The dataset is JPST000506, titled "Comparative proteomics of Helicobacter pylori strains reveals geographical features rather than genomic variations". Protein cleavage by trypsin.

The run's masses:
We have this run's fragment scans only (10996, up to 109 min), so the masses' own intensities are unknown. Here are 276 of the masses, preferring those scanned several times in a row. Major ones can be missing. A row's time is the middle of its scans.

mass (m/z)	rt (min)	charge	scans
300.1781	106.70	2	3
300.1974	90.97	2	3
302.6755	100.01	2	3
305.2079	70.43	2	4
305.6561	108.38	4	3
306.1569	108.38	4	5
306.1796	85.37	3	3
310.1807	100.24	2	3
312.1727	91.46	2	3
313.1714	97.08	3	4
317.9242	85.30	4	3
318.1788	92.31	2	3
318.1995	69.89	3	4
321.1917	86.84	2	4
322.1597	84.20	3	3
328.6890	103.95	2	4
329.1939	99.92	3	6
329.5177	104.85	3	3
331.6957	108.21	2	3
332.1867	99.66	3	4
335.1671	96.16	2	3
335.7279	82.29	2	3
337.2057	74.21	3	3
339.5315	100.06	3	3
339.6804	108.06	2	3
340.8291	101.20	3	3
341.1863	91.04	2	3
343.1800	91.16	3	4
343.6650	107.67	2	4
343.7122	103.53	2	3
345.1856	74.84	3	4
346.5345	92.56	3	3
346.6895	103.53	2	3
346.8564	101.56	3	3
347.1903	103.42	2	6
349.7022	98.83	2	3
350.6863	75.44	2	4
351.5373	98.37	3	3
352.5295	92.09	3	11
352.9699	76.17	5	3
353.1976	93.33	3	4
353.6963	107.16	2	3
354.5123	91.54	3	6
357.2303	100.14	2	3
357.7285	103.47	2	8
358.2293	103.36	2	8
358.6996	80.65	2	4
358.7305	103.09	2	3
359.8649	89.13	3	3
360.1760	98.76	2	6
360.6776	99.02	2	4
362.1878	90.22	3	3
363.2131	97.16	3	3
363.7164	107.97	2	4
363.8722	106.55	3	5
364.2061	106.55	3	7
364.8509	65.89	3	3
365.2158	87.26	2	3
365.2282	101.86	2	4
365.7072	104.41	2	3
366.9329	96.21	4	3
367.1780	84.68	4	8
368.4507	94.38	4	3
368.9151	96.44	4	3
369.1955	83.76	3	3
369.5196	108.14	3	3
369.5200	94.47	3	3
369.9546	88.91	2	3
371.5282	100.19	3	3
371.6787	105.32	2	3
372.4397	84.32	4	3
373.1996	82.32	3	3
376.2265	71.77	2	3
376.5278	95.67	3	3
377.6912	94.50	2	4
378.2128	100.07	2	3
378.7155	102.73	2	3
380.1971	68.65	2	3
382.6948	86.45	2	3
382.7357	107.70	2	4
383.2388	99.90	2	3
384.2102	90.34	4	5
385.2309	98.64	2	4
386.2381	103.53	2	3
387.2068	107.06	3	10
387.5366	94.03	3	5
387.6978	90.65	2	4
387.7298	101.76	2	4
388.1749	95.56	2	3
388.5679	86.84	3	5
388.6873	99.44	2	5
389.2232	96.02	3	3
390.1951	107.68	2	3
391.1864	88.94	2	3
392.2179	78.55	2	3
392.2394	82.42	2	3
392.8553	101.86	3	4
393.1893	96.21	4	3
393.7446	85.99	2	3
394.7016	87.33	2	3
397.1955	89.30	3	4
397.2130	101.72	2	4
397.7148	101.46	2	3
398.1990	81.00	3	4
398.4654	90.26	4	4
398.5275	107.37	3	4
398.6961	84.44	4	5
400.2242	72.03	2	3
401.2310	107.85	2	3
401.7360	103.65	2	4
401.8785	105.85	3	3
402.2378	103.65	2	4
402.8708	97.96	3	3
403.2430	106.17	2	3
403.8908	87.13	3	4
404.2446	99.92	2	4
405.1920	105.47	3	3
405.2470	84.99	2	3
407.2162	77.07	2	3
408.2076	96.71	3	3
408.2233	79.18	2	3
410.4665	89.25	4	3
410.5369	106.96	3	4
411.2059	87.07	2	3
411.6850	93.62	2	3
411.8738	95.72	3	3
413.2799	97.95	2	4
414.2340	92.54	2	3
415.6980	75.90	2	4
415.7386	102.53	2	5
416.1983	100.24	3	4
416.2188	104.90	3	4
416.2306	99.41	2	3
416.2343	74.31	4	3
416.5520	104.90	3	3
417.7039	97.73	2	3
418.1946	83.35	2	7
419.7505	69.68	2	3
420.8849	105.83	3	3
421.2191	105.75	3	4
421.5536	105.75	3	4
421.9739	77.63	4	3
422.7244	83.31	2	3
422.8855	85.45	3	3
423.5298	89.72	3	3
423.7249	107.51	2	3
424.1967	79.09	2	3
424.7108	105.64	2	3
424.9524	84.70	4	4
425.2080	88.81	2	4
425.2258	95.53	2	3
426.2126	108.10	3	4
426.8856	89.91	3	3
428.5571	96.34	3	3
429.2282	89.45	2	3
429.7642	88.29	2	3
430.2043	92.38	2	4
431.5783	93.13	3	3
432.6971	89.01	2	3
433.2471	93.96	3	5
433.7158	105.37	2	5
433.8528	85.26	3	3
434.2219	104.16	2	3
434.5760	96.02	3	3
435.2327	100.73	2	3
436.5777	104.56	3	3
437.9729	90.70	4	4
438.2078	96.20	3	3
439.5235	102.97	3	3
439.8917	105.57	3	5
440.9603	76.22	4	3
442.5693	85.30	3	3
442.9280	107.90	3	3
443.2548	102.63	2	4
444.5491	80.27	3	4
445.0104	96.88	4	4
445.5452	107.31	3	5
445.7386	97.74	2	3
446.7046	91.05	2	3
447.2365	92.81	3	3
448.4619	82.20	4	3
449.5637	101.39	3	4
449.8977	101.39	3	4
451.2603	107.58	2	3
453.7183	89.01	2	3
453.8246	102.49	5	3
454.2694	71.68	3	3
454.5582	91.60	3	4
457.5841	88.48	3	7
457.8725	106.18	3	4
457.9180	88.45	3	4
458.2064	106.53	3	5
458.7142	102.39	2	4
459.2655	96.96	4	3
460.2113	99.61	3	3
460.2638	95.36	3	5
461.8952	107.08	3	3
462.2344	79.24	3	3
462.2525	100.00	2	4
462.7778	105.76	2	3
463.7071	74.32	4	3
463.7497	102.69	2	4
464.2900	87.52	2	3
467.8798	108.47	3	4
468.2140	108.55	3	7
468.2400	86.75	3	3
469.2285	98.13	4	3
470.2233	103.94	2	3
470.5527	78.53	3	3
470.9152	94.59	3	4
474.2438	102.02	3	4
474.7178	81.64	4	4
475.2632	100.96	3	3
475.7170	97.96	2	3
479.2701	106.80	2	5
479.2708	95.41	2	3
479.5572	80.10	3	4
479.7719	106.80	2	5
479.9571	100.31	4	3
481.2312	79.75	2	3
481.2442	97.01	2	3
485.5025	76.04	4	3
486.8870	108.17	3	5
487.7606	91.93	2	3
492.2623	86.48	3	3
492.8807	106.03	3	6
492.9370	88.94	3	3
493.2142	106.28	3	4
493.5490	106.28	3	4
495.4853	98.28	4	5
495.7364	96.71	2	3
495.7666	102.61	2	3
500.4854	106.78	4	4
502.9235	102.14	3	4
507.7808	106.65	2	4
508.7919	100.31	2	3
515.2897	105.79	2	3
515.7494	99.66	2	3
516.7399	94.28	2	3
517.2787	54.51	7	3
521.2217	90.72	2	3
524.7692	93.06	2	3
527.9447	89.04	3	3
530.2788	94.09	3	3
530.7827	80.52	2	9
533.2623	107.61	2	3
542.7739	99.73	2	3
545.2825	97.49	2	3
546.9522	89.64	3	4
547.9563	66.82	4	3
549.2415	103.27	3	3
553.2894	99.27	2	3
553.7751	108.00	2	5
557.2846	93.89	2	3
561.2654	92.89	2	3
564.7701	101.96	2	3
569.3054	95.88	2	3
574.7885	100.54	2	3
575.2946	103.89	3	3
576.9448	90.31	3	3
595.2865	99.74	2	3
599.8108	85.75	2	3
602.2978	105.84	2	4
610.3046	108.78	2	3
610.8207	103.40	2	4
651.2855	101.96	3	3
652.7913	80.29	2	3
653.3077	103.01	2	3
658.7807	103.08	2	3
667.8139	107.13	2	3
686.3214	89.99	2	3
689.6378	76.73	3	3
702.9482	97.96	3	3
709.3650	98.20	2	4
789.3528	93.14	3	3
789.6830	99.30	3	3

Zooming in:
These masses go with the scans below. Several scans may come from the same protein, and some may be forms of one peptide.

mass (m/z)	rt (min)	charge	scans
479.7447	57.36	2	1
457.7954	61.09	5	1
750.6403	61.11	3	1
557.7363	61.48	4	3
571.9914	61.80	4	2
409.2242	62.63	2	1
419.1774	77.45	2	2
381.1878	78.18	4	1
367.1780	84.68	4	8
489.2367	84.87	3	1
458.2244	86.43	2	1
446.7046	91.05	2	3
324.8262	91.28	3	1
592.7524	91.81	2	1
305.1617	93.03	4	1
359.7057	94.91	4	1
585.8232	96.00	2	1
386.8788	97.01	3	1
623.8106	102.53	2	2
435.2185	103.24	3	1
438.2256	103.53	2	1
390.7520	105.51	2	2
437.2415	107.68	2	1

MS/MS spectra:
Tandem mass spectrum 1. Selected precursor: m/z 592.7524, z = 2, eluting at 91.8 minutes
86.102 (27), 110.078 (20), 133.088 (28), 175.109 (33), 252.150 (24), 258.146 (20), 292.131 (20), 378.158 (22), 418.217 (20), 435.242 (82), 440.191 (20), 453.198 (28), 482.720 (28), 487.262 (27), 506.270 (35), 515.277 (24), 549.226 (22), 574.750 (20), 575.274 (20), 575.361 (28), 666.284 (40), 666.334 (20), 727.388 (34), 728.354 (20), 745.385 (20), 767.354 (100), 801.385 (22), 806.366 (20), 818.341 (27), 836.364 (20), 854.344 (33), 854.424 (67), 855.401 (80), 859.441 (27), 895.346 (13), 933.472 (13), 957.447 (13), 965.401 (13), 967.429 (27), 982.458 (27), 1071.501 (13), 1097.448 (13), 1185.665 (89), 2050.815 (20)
First choice: SDQSTC(cam)APYR
Match confidence: confident
Ions assigned: y3 at 435.242 | y8-H2O++ at 482.720 | y4 at 506.270 | y6 at 767.354 | y7-H2O at 836.364 | y8-NH3 at 965.401 | y8 at 982.458 | y9 at 1097.448

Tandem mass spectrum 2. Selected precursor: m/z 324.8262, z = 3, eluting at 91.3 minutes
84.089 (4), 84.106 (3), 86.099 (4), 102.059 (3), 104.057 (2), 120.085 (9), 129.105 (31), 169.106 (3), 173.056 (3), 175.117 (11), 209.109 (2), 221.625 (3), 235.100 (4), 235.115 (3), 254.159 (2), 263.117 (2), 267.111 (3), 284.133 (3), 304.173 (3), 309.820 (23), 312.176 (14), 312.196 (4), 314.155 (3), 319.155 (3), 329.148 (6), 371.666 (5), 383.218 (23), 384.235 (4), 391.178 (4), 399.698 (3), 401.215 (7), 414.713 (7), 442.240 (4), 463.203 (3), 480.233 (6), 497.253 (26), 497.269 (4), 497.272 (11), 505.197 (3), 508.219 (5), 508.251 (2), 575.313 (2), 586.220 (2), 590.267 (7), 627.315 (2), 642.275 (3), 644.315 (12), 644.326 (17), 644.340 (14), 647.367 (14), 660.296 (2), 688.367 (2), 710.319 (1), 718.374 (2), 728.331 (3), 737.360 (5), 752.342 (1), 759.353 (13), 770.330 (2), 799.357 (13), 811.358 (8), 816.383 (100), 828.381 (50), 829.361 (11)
First choice: (cam)-VGDFNAHR
Match confidence: likely
Ions assigned: a1 at 129.105 | GD internal at 173.056 | y1 at 175.117 | y2 at 312.176 | y5-NH3++ at 314.155 | p-NH3+++ at 319.155 | b3 at 329.148 | y6-NH3++ at 371.666 | y3 at 383.218 | y4-NH3 at 480.233 | y4 at 497.253 | b5 at 590.267 | y5 at 644.326 | y6 at 759.353 | y7-NH3 at 799.357 | y7 at 816.383

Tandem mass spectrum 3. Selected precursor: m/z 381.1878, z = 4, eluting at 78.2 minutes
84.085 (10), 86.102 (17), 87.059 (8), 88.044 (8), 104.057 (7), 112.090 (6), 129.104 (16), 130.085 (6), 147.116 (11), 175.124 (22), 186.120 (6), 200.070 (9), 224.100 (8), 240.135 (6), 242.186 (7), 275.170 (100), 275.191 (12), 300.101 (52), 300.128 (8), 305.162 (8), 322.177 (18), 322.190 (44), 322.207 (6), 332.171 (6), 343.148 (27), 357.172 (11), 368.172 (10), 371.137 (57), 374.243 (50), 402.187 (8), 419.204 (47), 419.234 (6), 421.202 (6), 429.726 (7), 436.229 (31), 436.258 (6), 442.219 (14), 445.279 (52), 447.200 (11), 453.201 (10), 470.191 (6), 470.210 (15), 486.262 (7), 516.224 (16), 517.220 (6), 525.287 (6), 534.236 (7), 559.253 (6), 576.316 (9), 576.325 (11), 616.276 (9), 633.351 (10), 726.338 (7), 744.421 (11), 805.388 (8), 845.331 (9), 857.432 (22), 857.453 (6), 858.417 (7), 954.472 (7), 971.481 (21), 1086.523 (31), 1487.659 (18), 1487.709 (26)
First choice: (cam)-LKEEKGDNDNFR
Match confidence: unlikely
Close rivals: LKEEK(cam)GDNDNFR [unlikely]; LKEE(cam)KGDNDNFR [unlikely]; LKEEKGD(cam)NDNFR [unlikely]
Ions assigned for the leading candidate: y2-NH3 at 305.162 | y2 at 322.190 | y3-NH3 at 419.204 | y3 at 436.229 | y4-NH3 at 534.236 | b7 at 857.432 | b8 at 971.481 | b9 at 1086.523

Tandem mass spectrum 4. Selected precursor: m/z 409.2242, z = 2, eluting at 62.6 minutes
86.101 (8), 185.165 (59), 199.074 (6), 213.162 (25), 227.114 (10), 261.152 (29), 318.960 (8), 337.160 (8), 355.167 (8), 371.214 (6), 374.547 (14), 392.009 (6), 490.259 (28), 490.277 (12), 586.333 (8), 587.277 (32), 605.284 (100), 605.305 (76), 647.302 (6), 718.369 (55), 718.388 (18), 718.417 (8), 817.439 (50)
First choice: VLDTQNK
Match confidence: confident
Ions assigned: a2 at 185.165 | y2 at 261.152 | y4 at 490.259 | y5-H2O at 587.277 | y5 at 605.284 | y6 at 718.369 | p at 817.439

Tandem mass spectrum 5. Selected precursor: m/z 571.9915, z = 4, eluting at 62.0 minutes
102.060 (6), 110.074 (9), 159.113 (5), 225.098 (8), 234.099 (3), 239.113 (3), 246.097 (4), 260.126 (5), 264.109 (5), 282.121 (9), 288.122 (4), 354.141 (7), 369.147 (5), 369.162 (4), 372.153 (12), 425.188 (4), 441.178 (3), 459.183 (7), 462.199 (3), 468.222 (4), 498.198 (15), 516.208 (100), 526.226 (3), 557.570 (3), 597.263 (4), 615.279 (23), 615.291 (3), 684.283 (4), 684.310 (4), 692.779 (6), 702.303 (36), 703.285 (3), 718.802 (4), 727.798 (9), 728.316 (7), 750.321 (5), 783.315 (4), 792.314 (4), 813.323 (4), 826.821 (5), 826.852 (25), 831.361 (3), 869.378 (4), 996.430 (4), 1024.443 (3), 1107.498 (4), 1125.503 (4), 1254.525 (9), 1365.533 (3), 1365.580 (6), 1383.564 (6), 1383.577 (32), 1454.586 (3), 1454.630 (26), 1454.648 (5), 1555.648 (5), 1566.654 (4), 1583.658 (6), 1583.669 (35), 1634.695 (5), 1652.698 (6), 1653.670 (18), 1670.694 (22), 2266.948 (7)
First choice: (cam)-TEHTHSHHTEEAESVGSHSE
Match confidence: likely
Ions assigned: H immonium at 110.074 | HS internal at 225.098 | HT internal at 239.113 | a2 at 260.126 | GSH-H2O internal at 264.109 | GSH internal at 282.121 | b2 at 288.122 | y3-H2O at 354.141 | y3 at 372.153 | y4-H2O at 441.178 | y4 at 459.183 | y5-H2O at 498.198 | y5 at 516.208 | b4 at 526.226 | b14+++ at 557.570 | y6-H2O at 597.263 | y6 at 615.279 | b18+++ at 684.283 | y7 at 702.303 | b12-H2O++ at 718.802 | b12++ at 727.798 | b6 at 750.321 | b13-H2O++ at 783.315 | b13++ at 792.314 | y8-H2O at 813.323 | b14-H2O++ at 826.852 | y8 at 831.361 | b7-H2O at 869.378 | b8 at 1024.443 | b9 at 1125.503 | b10 at 1254.525 | b11-H2O at 1365.580 | b11 at 1383.564 | b12 at 1454.586 | b13 at 1583.658 | b14-H2O at 1652.698 | b14 at 1670.694

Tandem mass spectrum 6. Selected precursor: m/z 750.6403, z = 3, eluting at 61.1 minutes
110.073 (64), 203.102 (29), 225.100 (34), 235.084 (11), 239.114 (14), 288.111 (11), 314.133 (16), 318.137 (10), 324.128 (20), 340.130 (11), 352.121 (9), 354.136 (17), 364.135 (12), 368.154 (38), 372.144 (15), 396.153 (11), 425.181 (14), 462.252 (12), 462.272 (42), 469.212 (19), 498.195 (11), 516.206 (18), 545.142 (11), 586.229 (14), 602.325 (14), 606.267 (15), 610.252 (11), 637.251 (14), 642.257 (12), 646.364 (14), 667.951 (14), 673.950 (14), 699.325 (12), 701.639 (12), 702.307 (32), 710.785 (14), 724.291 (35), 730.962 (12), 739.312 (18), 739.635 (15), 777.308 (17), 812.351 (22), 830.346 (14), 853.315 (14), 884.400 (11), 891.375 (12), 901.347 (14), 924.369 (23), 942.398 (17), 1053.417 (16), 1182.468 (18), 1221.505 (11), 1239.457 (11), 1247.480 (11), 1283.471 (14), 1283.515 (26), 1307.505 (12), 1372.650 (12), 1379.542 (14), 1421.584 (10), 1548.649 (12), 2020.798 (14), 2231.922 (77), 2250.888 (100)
First choice: TEHTHSHHTEEAESVGSHSE plus a sodium ion in place of a proton (+21.982 Da), site not determined
Match confidence: probable
Ions assigned: H immonium at 110.073 | a2 at 203.102 | y3-H2O at 354.136 | b3 at 368.154 | b4 at 469.212 | y5-H2O at 498.195 | y5 at 516.206 | b5 at 606.267 | y12++ at 642.257 | y18+++ at 673.950 | y7 at 702.307 | y13++ at 710.785 | b7-H2O at 812.351 | b7 at 830.346 | y8 at 853.315 | y16++ at 891.375 | y9 at 924.369 | y10 at 1053.417 | y11 at 1182.468 | y12 at 1283.515

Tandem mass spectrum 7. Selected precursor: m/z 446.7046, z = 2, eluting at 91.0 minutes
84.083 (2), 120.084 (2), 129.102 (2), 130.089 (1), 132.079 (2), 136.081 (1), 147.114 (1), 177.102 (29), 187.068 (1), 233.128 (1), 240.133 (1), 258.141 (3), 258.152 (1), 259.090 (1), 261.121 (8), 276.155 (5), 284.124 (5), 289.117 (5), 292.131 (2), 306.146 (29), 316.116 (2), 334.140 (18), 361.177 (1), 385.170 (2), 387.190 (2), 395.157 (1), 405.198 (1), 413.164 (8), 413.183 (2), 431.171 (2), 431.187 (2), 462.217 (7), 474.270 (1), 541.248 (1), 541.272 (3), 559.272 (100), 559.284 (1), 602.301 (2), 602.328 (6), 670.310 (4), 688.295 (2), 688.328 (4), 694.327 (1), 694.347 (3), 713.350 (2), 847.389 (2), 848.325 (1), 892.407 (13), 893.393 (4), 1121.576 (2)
First choice: (cam)-FEPGEEK
Match confidence: likely
Ions assigned: y1-H2O at 129.102 | y1-NH3 at 130.089 | y1 at 147.114 | a1 at 177.102 | y2-H2O at 258.141 | EE internal at 259.090 | y2 at 276.155 | EPG internal at 284.124 | a2 at 306.146 | GEE internal at 316.116 | b2 at 334.140 | y3-H2O at 387.190 | y3 at 405.198 | EPGE internal at 413.164 | b3-H2O at 413.183 | b3 at 431.187 | y4 at 462.217 | y5 at 559.272 | y6-H2O at 670.310 | p at 892.407

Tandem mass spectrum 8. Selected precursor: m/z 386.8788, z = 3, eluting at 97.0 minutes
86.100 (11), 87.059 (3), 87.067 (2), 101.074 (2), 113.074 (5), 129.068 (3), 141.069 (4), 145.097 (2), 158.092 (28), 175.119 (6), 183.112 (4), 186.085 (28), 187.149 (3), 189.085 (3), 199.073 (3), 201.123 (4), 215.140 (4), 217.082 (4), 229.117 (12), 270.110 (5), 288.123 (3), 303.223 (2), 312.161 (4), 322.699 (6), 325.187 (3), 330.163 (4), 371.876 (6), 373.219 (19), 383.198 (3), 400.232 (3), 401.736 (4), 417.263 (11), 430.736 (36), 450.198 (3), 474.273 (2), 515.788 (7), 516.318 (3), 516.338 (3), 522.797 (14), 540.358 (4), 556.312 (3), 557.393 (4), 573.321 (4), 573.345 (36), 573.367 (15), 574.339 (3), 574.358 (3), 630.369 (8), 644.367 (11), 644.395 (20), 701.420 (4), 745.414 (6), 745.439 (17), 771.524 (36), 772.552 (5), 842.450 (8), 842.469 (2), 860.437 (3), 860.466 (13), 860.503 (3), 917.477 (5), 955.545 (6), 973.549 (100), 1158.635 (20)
First choice: (cam)-GALDTAGVNKR
Match confidence: probable
Ions assigned: a2 at 158.092 | y1 at 175.119 | b2 at 186.085 | DT-H2O internal at 199.073 | LD-CO internal at 201.123 | DT internal at 217.082 | LD internal at 229.117 | DTA-H2O internal at 270.110 | DTA internal at 288.123 | y6++ at 322.699 | y9+++ at 325.187 | y7++ at 373.219 | y3-NH3 at 400.232 | y3 at 417.263 | y8++ at 430.736 | y4 at 516.318 | y10++ at 522.797 | y5-NH3 at 556.312 | y5 at 573.345 | y6 at 644.395 | y7 at 745.439 | y8-H2O at 842.450 | y8 at 860.466 | y9-H2O at 955.545 | y9 at 973.549 | p at 1158.635

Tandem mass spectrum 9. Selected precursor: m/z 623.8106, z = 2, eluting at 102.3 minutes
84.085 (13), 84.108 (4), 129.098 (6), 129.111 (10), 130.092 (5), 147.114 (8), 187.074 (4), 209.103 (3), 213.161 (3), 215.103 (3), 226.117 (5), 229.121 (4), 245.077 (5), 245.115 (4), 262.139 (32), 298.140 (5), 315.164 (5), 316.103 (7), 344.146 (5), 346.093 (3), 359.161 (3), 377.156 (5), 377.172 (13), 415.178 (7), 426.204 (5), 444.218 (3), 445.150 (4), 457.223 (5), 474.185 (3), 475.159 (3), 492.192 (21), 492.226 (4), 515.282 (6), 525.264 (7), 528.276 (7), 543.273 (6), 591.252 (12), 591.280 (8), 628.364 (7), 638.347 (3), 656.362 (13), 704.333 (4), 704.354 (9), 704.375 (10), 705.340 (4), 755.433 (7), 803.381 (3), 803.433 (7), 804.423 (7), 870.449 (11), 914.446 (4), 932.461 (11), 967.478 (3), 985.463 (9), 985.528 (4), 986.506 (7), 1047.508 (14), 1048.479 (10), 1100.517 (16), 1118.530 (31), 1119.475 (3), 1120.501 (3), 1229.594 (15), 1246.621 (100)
First choice: KADEVIVDDDK
Match confidence: confident
Ions assigned: y1 at 147.114 | VI internal at 213.161 | VD internal at 215.103 | EV internal at 229.121 | DE internal at 245.077 | y2-NH3 at 245.115 | y2 at 262.139 | b3-NH3 at 298.140 | b3 at 315.164 | DEV internal at 344.146 | y3-H2O at 359.161 | y3 at 377.172 | b4-H2O at 426.204 | y4-H2O at 474.185 | y4-NH3 at 475.159 | y4 at 492.192 | a5 at 515.282 | b5-H2O at 525.264 | b5 at 543.273 | y5 at 591.252 | a6 at 628.364 | b6-H2O at 638.347 | b6 at 656.362 | y6 at 704.354 | b7 at 755.433 | b8 at 870.449 | y8-H2O at 914.446 | y8 at 932.461 | b9-H2O at 967.478 | b10 at 1100.517 | y10 at 1118.530 | p at 1246.621

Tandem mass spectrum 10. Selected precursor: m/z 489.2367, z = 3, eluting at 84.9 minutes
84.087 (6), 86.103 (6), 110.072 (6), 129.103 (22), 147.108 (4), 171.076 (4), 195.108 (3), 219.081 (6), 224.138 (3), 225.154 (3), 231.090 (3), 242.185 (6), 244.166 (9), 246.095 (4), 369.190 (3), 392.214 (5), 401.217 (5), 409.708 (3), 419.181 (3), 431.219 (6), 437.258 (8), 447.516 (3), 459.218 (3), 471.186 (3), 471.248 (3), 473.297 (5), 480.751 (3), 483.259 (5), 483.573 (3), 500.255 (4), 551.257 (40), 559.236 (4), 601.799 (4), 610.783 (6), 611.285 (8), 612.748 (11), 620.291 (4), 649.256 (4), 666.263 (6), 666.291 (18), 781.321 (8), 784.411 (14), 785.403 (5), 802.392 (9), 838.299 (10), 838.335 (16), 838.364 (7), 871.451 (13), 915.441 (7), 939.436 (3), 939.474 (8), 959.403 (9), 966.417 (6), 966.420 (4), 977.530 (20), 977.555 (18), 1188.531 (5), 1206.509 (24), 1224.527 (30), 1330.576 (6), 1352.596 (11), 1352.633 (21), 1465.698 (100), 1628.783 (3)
First choice: LKEEKGDN(deam)DNFR
Match confidence: confident
Ions assigned: b2 at 242.185 | y4 at 551.257 | y10++ at 612.748 | y5-NH3 at 649.256 | y5 at 666.291 | y6 at 781.321 | y7 at 838.335 | b8 at 915.441 | y8 at 966.420 | y10-H2O at 1206.509 | y10 at 1224.527 | y11 at 1352.596 | p at 1465.698

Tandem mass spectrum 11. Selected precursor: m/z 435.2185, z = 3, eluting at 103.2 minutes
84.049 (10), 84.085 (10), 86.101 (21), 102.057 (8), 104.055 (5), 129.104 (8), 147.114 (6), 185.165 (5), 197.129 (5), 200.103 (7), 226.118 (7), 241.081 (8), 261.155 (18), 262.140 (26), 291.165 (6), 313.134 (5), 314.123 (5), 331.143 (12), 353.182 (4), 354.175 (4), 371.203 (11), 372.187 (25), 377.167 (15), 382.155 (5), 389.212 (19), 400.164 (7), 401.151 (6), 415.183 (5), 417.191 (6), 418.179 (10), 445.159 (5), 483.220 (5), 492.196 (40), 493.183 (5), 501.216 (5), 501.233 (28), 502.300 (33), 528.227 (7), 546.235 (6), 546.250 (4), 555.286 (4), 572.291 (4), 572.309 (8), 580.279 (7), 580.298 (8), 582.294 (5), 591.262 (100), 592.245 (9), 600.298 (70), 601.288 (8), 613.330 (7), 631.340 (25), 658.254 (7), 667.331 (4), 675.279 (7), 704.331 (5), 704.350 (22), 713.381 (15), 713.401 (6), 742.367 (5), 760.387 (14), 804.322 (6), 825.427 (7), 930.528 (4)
First choice: (cam)-KADEVIVDDDK
Match confidence: possible
Close rivals: KAD(cam)EVIVDDDK [unlikely]; K(cam)ADEVIVDDDK [unlikely]
Ions assigned for the leading candidate: E immonium at 102.057 | y1-H2O at 129.104 | y1 at 147.114 | y2 at 262.140 | b3-H2O at 354.175 | b3 at 372.187 | y3 at 377.167 | ADEV internal at 415.183 | VDDD internal at 445.159 | b4-H2O at 483.220 | y4 at 492.196 | b4 at 501.233 | b5-H2O at 582.294 | y5 at 591.262 | b5 at 600.298 | y6 at 704.350 | b6 at 713.381

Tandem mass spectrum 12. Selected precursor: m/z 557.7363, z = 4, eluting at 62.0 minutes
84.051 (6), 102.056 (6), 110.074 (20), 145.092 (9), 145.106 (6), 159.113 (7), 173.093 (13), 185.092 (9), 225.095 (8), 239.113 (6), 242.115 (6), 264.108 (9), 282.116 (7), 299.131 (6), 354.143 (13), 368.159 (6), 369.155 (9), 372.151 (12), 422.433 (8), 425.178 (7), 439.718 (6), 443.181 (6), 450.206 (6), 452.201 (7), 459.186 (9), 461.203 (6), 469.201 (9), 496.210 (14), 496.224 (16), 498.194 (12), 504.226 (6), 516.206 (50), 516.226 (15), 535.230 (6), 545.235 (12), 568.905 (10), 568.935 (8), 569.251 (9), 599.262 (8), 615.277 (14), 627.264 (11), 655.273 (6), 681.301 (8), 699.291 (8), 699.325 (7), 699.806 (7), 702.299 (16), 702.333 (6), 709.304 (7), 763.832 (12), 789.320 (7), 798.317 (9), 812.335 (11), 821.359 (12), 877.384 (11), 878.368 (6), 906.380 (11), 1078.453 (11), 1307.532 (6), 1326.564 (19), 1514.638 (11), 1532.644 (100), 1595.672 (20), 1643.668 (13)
Relative to scan 6, the neutral mass is about 21.98 Da lighter. The peaks in common include that scan's b3, b4, y5 and y7. Shifted by that mass, divided by the ion's charge: scan 6's y13++ to 699.806.
First choice: TEHTHSHHTEEAESVGSHSE
Match confidence: confident
Ions assigned: E immonium at 102.056 | H immonium at 110.074 | y6-H2O++ at 299.131 | y3-H2O at 354.143 | b3 at 368.159 | GSHS internal at 369.155 | y3 at 372.151 | y4 at 459.186 | b4 at 469.201 | y5-H2O at 498.194 | y5 at 516.206 | y10++ at 516.226 | b10++ at 599.262 | y6 at 615.277 | b12++ at 699.291 | y13++ at 699.806 | y7 at 702.299 | b13++ at 763.832 | b14-H2O++ at 798.317 | b7-H2O at 812.335 | b11 at 1326.564 | b14-H2O at 1595.672

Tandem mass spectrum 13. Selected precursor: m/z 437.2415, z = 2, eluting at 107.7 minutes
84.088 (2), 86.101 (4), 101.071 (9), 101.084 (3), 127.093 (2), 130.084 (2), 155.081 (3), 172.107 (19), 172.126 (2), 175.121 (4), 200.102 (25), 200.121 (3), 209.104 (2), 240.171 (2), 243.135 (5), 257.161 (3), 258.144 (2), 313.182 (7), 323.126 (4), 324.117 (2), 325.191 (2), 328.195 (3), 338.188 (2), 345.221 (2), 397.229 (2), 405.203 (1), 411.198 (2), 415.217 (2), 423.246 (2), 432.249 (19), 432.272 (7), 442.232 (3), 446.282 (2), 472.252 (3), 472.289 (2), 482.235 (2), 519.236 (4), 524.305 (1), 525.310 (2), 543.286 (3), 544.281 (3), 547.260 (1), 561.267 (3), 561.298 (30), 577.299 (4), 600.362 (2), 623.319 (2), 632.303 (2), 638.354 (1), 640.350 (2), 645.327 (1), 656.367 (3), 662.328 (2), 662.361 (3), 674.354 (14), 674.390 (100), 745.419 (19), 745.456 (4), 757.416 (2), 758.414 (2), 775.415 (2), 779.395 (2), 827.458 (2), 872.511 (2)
First choice: (cam)-AALESAVR
Match confidence: probable
Ions assigned: a1 at 101.071 | a2 at 172.107 | y1 at 175.121 | b2 at 200.102 | LE internal at 243.135 | y2-NH3 at 257.161 | SAV internal at 258.144 | b3 at 313.182 | y3-NH3 at 328.195 | y3 at 345.221 | y4 at 432.249 | b4 at 442.232 | y5-H2O at 543.286 | y5-NH3 at 544.281 | y5 at 561.298 | y6-H2O at 656.367 | y6 at 674.390 | y7 at 745.419

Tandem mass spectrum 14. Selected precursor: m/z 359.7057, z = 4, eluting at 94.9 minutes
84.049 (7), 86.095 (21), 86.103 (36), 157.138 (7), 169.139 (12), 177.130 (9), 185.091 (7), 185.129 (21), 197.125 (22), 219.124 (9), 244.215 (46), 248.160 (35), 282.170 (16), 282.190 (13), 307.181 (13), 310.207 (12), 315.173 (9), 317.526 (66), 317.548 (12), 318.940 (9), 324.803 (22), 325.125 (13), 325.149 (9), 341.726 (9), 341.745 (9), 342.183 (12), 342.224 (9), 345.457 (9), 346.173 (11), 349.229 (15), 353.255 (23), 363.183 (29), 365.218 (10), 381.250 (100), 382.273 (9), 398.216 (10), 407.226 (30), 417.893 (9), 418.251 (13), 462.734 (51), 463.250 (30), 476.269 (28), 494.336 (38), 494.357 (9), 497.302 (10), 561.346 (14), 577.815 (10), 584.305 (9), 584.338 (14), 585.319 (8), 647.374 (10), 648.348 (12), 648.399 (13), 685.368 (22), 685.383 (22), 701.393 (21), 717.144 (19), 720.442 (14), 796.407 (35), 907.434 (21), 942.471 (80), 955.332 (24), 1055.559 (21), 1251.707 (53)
First choice: IAPVIEQTSH(cam)KR
Match confidence: possible
Close rivals: IAPVIEQTSHK(cam)R [unlikely]
Ions assigned for the leading candidate: L/I immonium at 86.095 | b2 at 185.129 | a4 at 353.255 | b4 at 381.250 | y6-H2O++ at 398.216 | y6++ at 407.226 | y10+++ at 417.893 | y7-H2O++ at 462.734 | b5 at 494.336 | y3 at 497.302 | y9++ at 577.815 | y5 at 685.368 | y6-NH3 at 796.407 | y7 at 942.471 | y8 at 1055.559

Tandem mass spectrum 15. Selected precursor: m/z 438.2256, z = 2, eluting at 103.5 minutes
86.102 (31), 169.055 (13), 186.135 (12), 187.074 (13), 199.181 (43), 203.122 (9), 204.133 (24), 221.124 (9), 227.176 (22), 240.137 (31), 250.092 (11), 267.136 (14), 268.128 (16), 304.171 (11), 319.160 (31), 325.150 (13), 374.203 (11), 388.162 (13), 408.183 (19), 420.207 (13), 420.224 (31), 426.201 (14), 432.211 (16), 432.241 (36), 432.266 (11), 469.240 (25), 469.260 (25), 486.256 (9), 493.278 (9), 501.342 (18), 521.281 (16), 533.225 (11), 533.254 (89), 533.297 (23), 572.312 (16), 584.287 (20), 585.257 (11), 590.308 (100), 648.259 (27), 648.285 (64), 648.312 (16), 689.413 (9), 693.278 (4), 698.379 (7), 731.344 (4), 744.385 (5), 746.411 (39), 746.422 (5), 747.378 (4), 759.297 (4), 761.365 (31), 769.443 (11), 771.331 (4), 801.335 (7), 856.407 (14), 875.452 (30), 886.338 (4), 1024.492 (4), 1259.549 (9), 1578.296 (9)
First choice: EGVGTIN(deam)GK
Match confidence: confident
Ions assigned: b2 at 187.074 | y2 at 204.133 | b3-H2O at 268.128 | y3 at 319.160 | b4-H2O at 325.150 | b5-H2O at 426.201 | y4 at 432.241 | y5 at 533.297 | y6-H2O at 572.312 | y6 at 590.308 | y8 at 746.411

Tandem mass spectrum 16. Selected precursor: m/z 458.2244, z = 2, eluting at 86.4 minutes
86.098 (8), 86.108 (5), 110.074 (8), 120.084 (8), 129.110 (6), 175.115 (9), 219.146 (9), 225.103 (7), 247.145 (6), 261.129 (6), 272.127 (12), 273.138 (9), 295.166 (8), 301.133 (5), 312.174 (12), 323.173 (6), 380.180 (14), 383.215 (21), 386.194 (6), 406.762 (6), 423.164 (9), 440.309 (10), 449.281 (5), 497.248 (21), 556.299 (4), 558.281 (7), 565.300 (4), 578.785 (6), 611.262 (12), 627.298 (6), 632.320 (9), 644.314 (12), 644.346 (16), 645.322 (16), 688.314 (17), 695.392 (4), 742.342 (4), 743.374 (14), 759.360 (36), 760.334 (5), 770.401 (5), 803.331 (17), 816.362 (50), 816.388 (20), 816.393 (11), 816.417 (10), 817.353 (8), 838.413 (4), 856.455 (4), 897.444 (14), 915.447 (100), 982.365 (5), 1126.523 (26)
First choice: VGDFNAHR
Match confidence: confident
Ions assigned: H immonium at 110.074 | y1 at 175.115 | b3 at 272.127 | y2 at 312.174 | y6++ at 380.180 | y3 at 383.215 | y4 at 497.248 | y5-NH3 at 627.298 | y5 at 644.314 | y6 at 759.360 | y7 at 816.362

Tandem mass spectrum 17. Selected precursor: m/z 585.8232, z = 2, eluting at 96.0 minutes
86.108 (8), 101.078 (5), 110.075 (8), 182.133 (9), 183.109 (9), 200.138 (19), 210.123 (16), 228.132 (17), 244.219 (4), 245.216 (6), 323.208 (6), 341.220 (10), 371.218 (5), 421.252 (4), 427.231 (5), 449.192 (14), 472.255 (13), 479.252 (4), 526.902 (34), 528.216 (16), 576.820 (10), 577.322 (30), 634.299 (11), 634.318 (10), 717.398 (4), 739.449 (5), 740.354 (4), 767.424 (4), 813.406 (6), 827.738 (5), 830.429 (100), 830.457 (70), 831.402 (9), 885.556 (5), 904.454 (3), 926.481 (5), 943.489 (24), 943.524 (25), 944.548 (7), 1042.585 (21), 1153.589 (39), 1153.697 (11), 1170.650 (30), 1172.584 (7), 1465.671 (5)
First choice: QVLPVK(cam)NC(cam)R
Match confidence: probable
Ions assigned: a2 at 200.138 | b2-H2O at 210.123 | b2 at 228.132 | b3-H2O at 323.208 | b3 at 341.220 | b4-NH3 at 421.252 | y3 at 449.192 | y7++ at 472.255 | p-H2O++ at 576.820 | p-NH3++ at 577.322 | y4 at 634.318 | y6-NH3 at 813.406 | y6 at 830.429 | y7-NH3 at 926.481 | y7 at 943.524 | y8 at 1042.585 | p at 1170.650

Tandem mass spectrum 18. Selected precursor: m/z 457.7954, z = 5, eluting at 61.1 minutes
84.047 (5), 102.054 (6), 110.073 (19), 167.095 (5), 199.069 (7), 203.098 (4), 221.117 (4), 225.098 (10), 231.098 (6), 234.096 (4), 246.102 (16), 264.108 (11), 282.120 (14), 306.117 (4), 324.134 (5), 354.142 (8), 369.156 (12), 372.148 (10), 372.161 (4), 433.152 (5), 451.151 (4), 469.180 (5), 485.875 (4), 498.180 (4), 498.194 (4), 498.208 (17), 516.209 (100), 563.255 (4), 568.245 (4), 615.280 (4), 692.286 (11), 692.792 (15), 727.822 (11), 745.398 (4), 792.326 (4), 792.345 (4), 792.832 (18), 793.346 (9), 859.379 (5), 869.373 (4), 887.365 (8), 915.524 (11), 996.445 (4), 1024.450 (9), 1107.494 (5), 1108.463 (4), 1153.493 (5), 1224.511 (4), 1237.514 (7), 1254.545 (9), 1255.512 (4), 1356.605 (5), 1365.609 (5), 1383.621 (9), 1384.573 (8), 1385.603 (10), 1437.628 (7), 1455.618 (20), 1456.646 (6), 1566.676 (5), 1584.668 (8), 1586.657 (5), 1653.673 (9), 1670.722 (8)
First choice: TEHTHSH(cam)HTEEAESVGSHSE
Match confidence: unlikely
Close rivals: TEH(cam)THSHHTEEAESVGSHSE [unlikely]; TEHTH(cam)SHHTEEAESVGSHSE [unlikely]
Ions assigned for the leading candidate: E immonium at 102.054 | H immonium at 110.073 | b2 at 231.098 | GSH internal at 282.120 | y3-H2O at 354.142 | GSHS internal at 369.156 | y3 at 372.148 | y5-H2O at 498.194 | y5 at 516.209 | b9++ at 563.255 | y6 at 615.280 | b11++ at 692.286 | b11++ M+1 at 692.792 | b12++ at 727.822 | b13++ at 792.326 | a7 at 859.379 | b7-H2O at 869.373 | b7 at 887.365 | a8 at 996.445 | b8 at 1024.450 | b9-H2O at 1107.494 | b10 at 1254.545 | b14 at 1670.722

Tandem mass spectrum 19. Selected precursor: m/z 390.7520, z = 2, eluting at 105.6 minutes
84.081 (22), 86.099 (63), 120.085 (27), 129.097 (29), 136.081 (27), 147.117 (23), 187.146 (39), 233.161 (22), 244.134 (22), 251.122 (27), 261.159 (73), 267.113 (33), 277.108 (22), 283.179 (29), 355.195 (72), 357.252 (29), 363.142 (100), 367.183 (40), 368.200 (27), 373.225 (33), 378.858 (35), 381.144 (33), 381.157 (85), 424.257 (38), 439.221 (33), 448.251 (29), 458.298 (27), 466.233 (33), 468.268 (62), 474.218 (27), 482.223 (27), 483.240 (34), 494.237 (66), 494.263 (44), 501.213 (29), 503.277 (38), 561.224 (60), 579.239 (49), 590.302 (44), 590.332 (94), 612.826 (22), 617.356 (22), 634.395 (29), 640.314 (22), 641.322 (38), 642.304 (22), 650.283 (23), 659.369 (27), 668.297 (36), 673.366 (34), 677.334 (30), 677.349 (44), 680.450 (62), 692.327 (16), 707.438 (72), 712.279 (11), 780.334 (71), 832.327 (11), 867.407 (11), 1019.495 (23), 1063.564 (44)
First choice: unidentified

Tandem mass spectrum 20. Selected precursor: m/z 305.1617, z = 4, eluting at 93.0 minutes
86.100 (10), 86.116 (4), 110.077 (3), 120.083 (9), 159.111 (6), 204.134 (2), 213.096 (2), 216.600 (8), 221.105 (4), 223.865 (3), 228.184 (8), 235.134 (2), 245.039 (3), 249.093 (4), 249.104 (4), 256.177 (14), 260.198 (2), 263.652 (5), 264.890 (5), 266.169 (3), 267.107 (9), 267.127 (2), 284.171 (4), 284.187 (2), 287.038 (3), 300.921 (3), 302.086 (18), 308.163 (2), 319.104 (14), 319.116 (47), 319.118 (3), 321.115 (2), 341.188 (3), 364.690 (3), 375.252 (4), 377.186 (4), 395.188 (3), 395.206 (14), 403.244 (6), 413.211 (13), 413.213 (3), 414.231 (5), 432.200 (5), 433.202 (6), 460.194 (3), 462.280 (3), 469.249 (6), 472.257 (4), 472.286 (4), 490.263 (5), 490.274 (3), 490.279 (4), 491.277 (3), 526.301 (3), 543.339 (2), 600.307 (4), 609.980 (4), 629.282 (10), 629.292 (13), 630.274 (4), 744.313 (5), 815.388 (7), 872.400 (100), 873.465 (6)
First choice: RVFSVC(cam)GAHGK
Match confidence: probable
Ions assigned: F immonium at 120.083 | y2 at 204.134 | a2 at 228.184 | b2 at 256.177 | y3 at 341.188 | a3 at 375.252 | b7-NH3++ at 395.188 | y4-NH3 at 395.206 | b3 at 403.244 | a4 at 462.280 | y5 at 469.249 | b4-H2O at 472.257 | b4 at 490.279 | y6 at 629.282 | y8 at 815.388

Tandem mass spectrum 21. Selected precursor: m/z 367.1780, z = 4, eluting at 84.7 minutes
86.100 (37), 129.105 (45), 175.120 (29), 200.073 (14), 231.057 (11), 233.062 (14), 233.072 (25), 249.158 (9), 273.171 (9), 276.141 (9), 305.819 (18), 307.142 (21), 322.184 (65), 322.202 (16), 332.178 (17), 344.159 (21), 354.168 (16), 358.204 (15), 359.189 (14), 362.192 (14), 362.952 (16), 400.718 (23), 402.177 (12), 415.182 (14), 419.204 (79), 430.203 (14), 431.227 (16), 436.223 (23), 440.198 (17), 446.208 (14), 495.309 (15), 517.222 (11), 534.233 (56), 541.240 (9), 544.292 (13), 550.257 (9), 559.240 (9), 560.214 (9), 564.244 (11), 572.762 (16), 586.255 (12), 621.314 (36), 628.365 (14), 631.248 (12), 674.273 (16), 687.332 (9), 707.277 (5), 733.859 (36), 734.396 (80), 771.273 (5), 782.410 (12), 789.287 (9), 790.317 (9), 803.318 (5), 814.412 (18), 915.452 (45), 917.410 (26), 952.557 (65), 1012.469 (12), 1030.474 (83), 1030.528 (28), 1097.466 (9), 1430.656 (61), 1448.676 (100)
First choice: LKEEKGDN(deam)DNFR
Match confidence: likely
Close rivals: LKEEKGDNDN(deam)FR [unlikely]
Ions assigned for the leading candidate: y1 at 175.120 | b8+++ at 305.819 | y2 at 322.184 | b9+++ at 344.159 | b7++ at 400.718 | y3-NH3 at 419.204 | y3 at 436.223 | y4-NH3 at 534.233 | b10-NH3++ at 564.244 | b10++ at 572.762 | b5 at 628.365 | b7-H2O at 782.410 | b8 at 915.452 | b9-H2O at 1012.469 | b9 at 1030.474

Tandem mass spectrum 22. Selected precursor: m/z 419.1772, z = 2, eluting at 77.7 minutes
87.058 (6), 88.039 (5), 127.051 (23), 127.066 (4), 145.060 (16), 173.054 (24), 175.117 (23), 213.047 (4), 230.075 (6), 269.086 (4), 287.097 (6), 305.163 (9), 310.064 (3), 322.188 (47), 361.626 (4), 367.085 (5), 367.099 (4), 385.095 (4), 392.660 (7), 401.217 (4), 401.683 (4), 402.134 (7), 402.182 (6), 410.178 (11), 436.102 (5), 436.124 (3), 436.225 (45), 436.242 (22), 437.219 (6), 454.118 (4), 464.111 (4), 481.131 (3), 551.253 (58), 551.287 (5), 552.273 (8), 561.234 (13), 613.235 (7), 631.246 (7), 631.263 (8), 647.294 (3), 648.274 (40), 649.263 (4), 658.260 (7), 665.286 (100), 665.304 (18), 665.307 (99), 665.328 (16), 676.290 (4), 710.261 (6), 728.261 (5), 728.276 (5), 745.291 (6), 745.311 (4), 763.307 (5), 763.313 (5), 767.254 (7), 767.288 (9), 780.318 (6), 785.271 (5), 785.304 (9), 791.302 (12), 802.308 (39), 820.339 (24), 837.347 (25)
First choice: GDNDNFR
Match confidence: confident
Ions assigned: D immonium at 88.039 | a2 at 145.060 | b2 at 173.054 | y1 at 175.117 | b3-H2O at 269.086 | b3 at 287.097 | y2-NH3 at 305.163 | y2 at 322.188 | b4-NH3 at 385.095 | y3 at 436.225 | y4 at 551.253 | y5-H2O at 647.294 | y5-NH3 at 648.274 | y5 at 665.304 | y6-NH3 at 763.307 | y6 at 780.318 | p at 837.347

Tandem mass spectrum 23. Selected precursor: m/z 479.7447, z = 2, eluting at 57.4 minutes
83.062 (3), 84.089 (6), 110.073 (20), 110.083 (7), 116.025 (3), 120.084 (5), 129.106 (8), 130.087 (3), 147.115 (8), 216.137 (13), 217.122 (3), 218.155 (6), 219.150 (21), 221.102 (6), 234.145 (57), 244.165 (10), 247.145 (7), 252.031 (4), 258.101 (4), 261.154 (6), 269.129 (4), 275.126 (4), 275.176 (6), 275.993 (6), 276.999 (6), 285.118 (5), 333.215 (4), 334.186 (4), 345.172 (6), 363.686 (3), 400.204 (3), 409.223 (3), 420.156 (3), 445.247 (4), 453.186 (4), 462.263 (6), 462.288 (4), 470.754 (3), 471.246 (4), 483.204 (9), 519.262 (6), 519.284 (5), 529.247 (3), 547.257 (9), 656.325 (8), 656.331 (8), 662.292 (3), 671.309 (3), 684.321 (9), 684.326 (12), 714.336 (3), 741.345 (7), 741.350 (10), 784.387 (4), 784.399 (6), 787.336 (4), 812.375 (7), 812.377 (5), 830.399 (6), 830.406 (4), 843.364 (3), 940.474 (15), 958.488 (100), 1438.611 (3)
First choice: no confident match

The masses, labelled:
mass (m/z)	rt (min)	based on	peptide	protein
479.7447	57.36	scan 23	no label	-
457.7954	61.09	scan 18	TEHTHSH(cam)HTEEAESVGSHSE (only a guess)	rpsF, if the peptide is right
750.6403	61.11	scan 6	TEHTHSHHTEEAESVGSHSE + a sodium ion in place of a proton (+21.982 Da) (site open)	rpsF
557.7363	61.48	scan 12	TEHTHSHHTEEAESVGSHSE	rpsF
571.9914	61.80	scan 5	(cam)-TEHTHSHHTEEAESVGSHSE (uncertain)	rpsF, if the peptide is right
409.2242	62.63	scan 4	VLDTQNK	Nickel-dependent hydrogenase large subunit (A0A7K1P1Y1)
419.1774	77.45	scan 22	GDNDNFR	ureB
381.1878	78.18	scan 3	(cam)-LKEEKGDNDNFR (only a guess)	ureB, if the peptide is right
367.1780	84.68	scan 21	LKEEKGDN(deam)DNFR (site uncertain)	ureB
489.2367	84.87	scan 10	LKEEKGDN(deam)DNFR	ureB
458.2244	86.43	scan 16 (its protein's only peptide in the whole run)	VGDFNAHR	rplQ (rests on one peptide)
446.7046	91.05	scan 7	(cam)-FEPGEEK (uncertain)	ureA, if the peptide is right
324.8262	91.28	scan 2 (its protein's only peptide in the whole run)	(cam)-VGDFNAHR (uncertain)	rplQ, if the peptide is right (rests on one peptide)
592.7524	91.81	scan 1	SDQSTC(cam)APYR	Nickel-dependent hydrogenase large subunit (A0A7K1P1Y1)
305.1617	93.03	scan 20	RVFSVC(cam)GAHGK	murC
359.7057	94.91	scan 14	IAPVIEQTSH(cam)KR (only a guess)	dnaN, if the peptide is right
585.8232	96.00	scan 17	QVLPVK(cam)NC(cam)R	ureB
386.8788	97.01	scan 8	(cam)-GALDTAGVNKR	rpsL
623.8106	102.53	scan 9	KADEVIVDDDK	msrAB
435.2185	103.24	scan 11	(cam)-KADEVIVDDDK (only a guess)	msrAB, if the peptide is right
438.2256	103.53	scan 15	EGVGTIN(deam)GK	dnaN
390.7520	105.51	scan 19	no label	-
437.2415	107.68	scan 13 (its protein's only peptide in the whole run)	(cam)-AALESAVR	fabI (rests on one peptide)

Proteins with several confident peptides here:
- Scans 1 and 4: 2 peptides of Nickel-dependent hydrogenase large subunit (F7218_07490, A0A7K1P1Y1). These scans cover residues 367-373 and 458-467 of its 578 residues.
- Scans 10, 17, 21 and 22: 3 peptides of Urease subunit beta (ureB, P69996). These scans cover residues 390-401 and 512-520 of its 569 residues. Scan 3 may belong here too.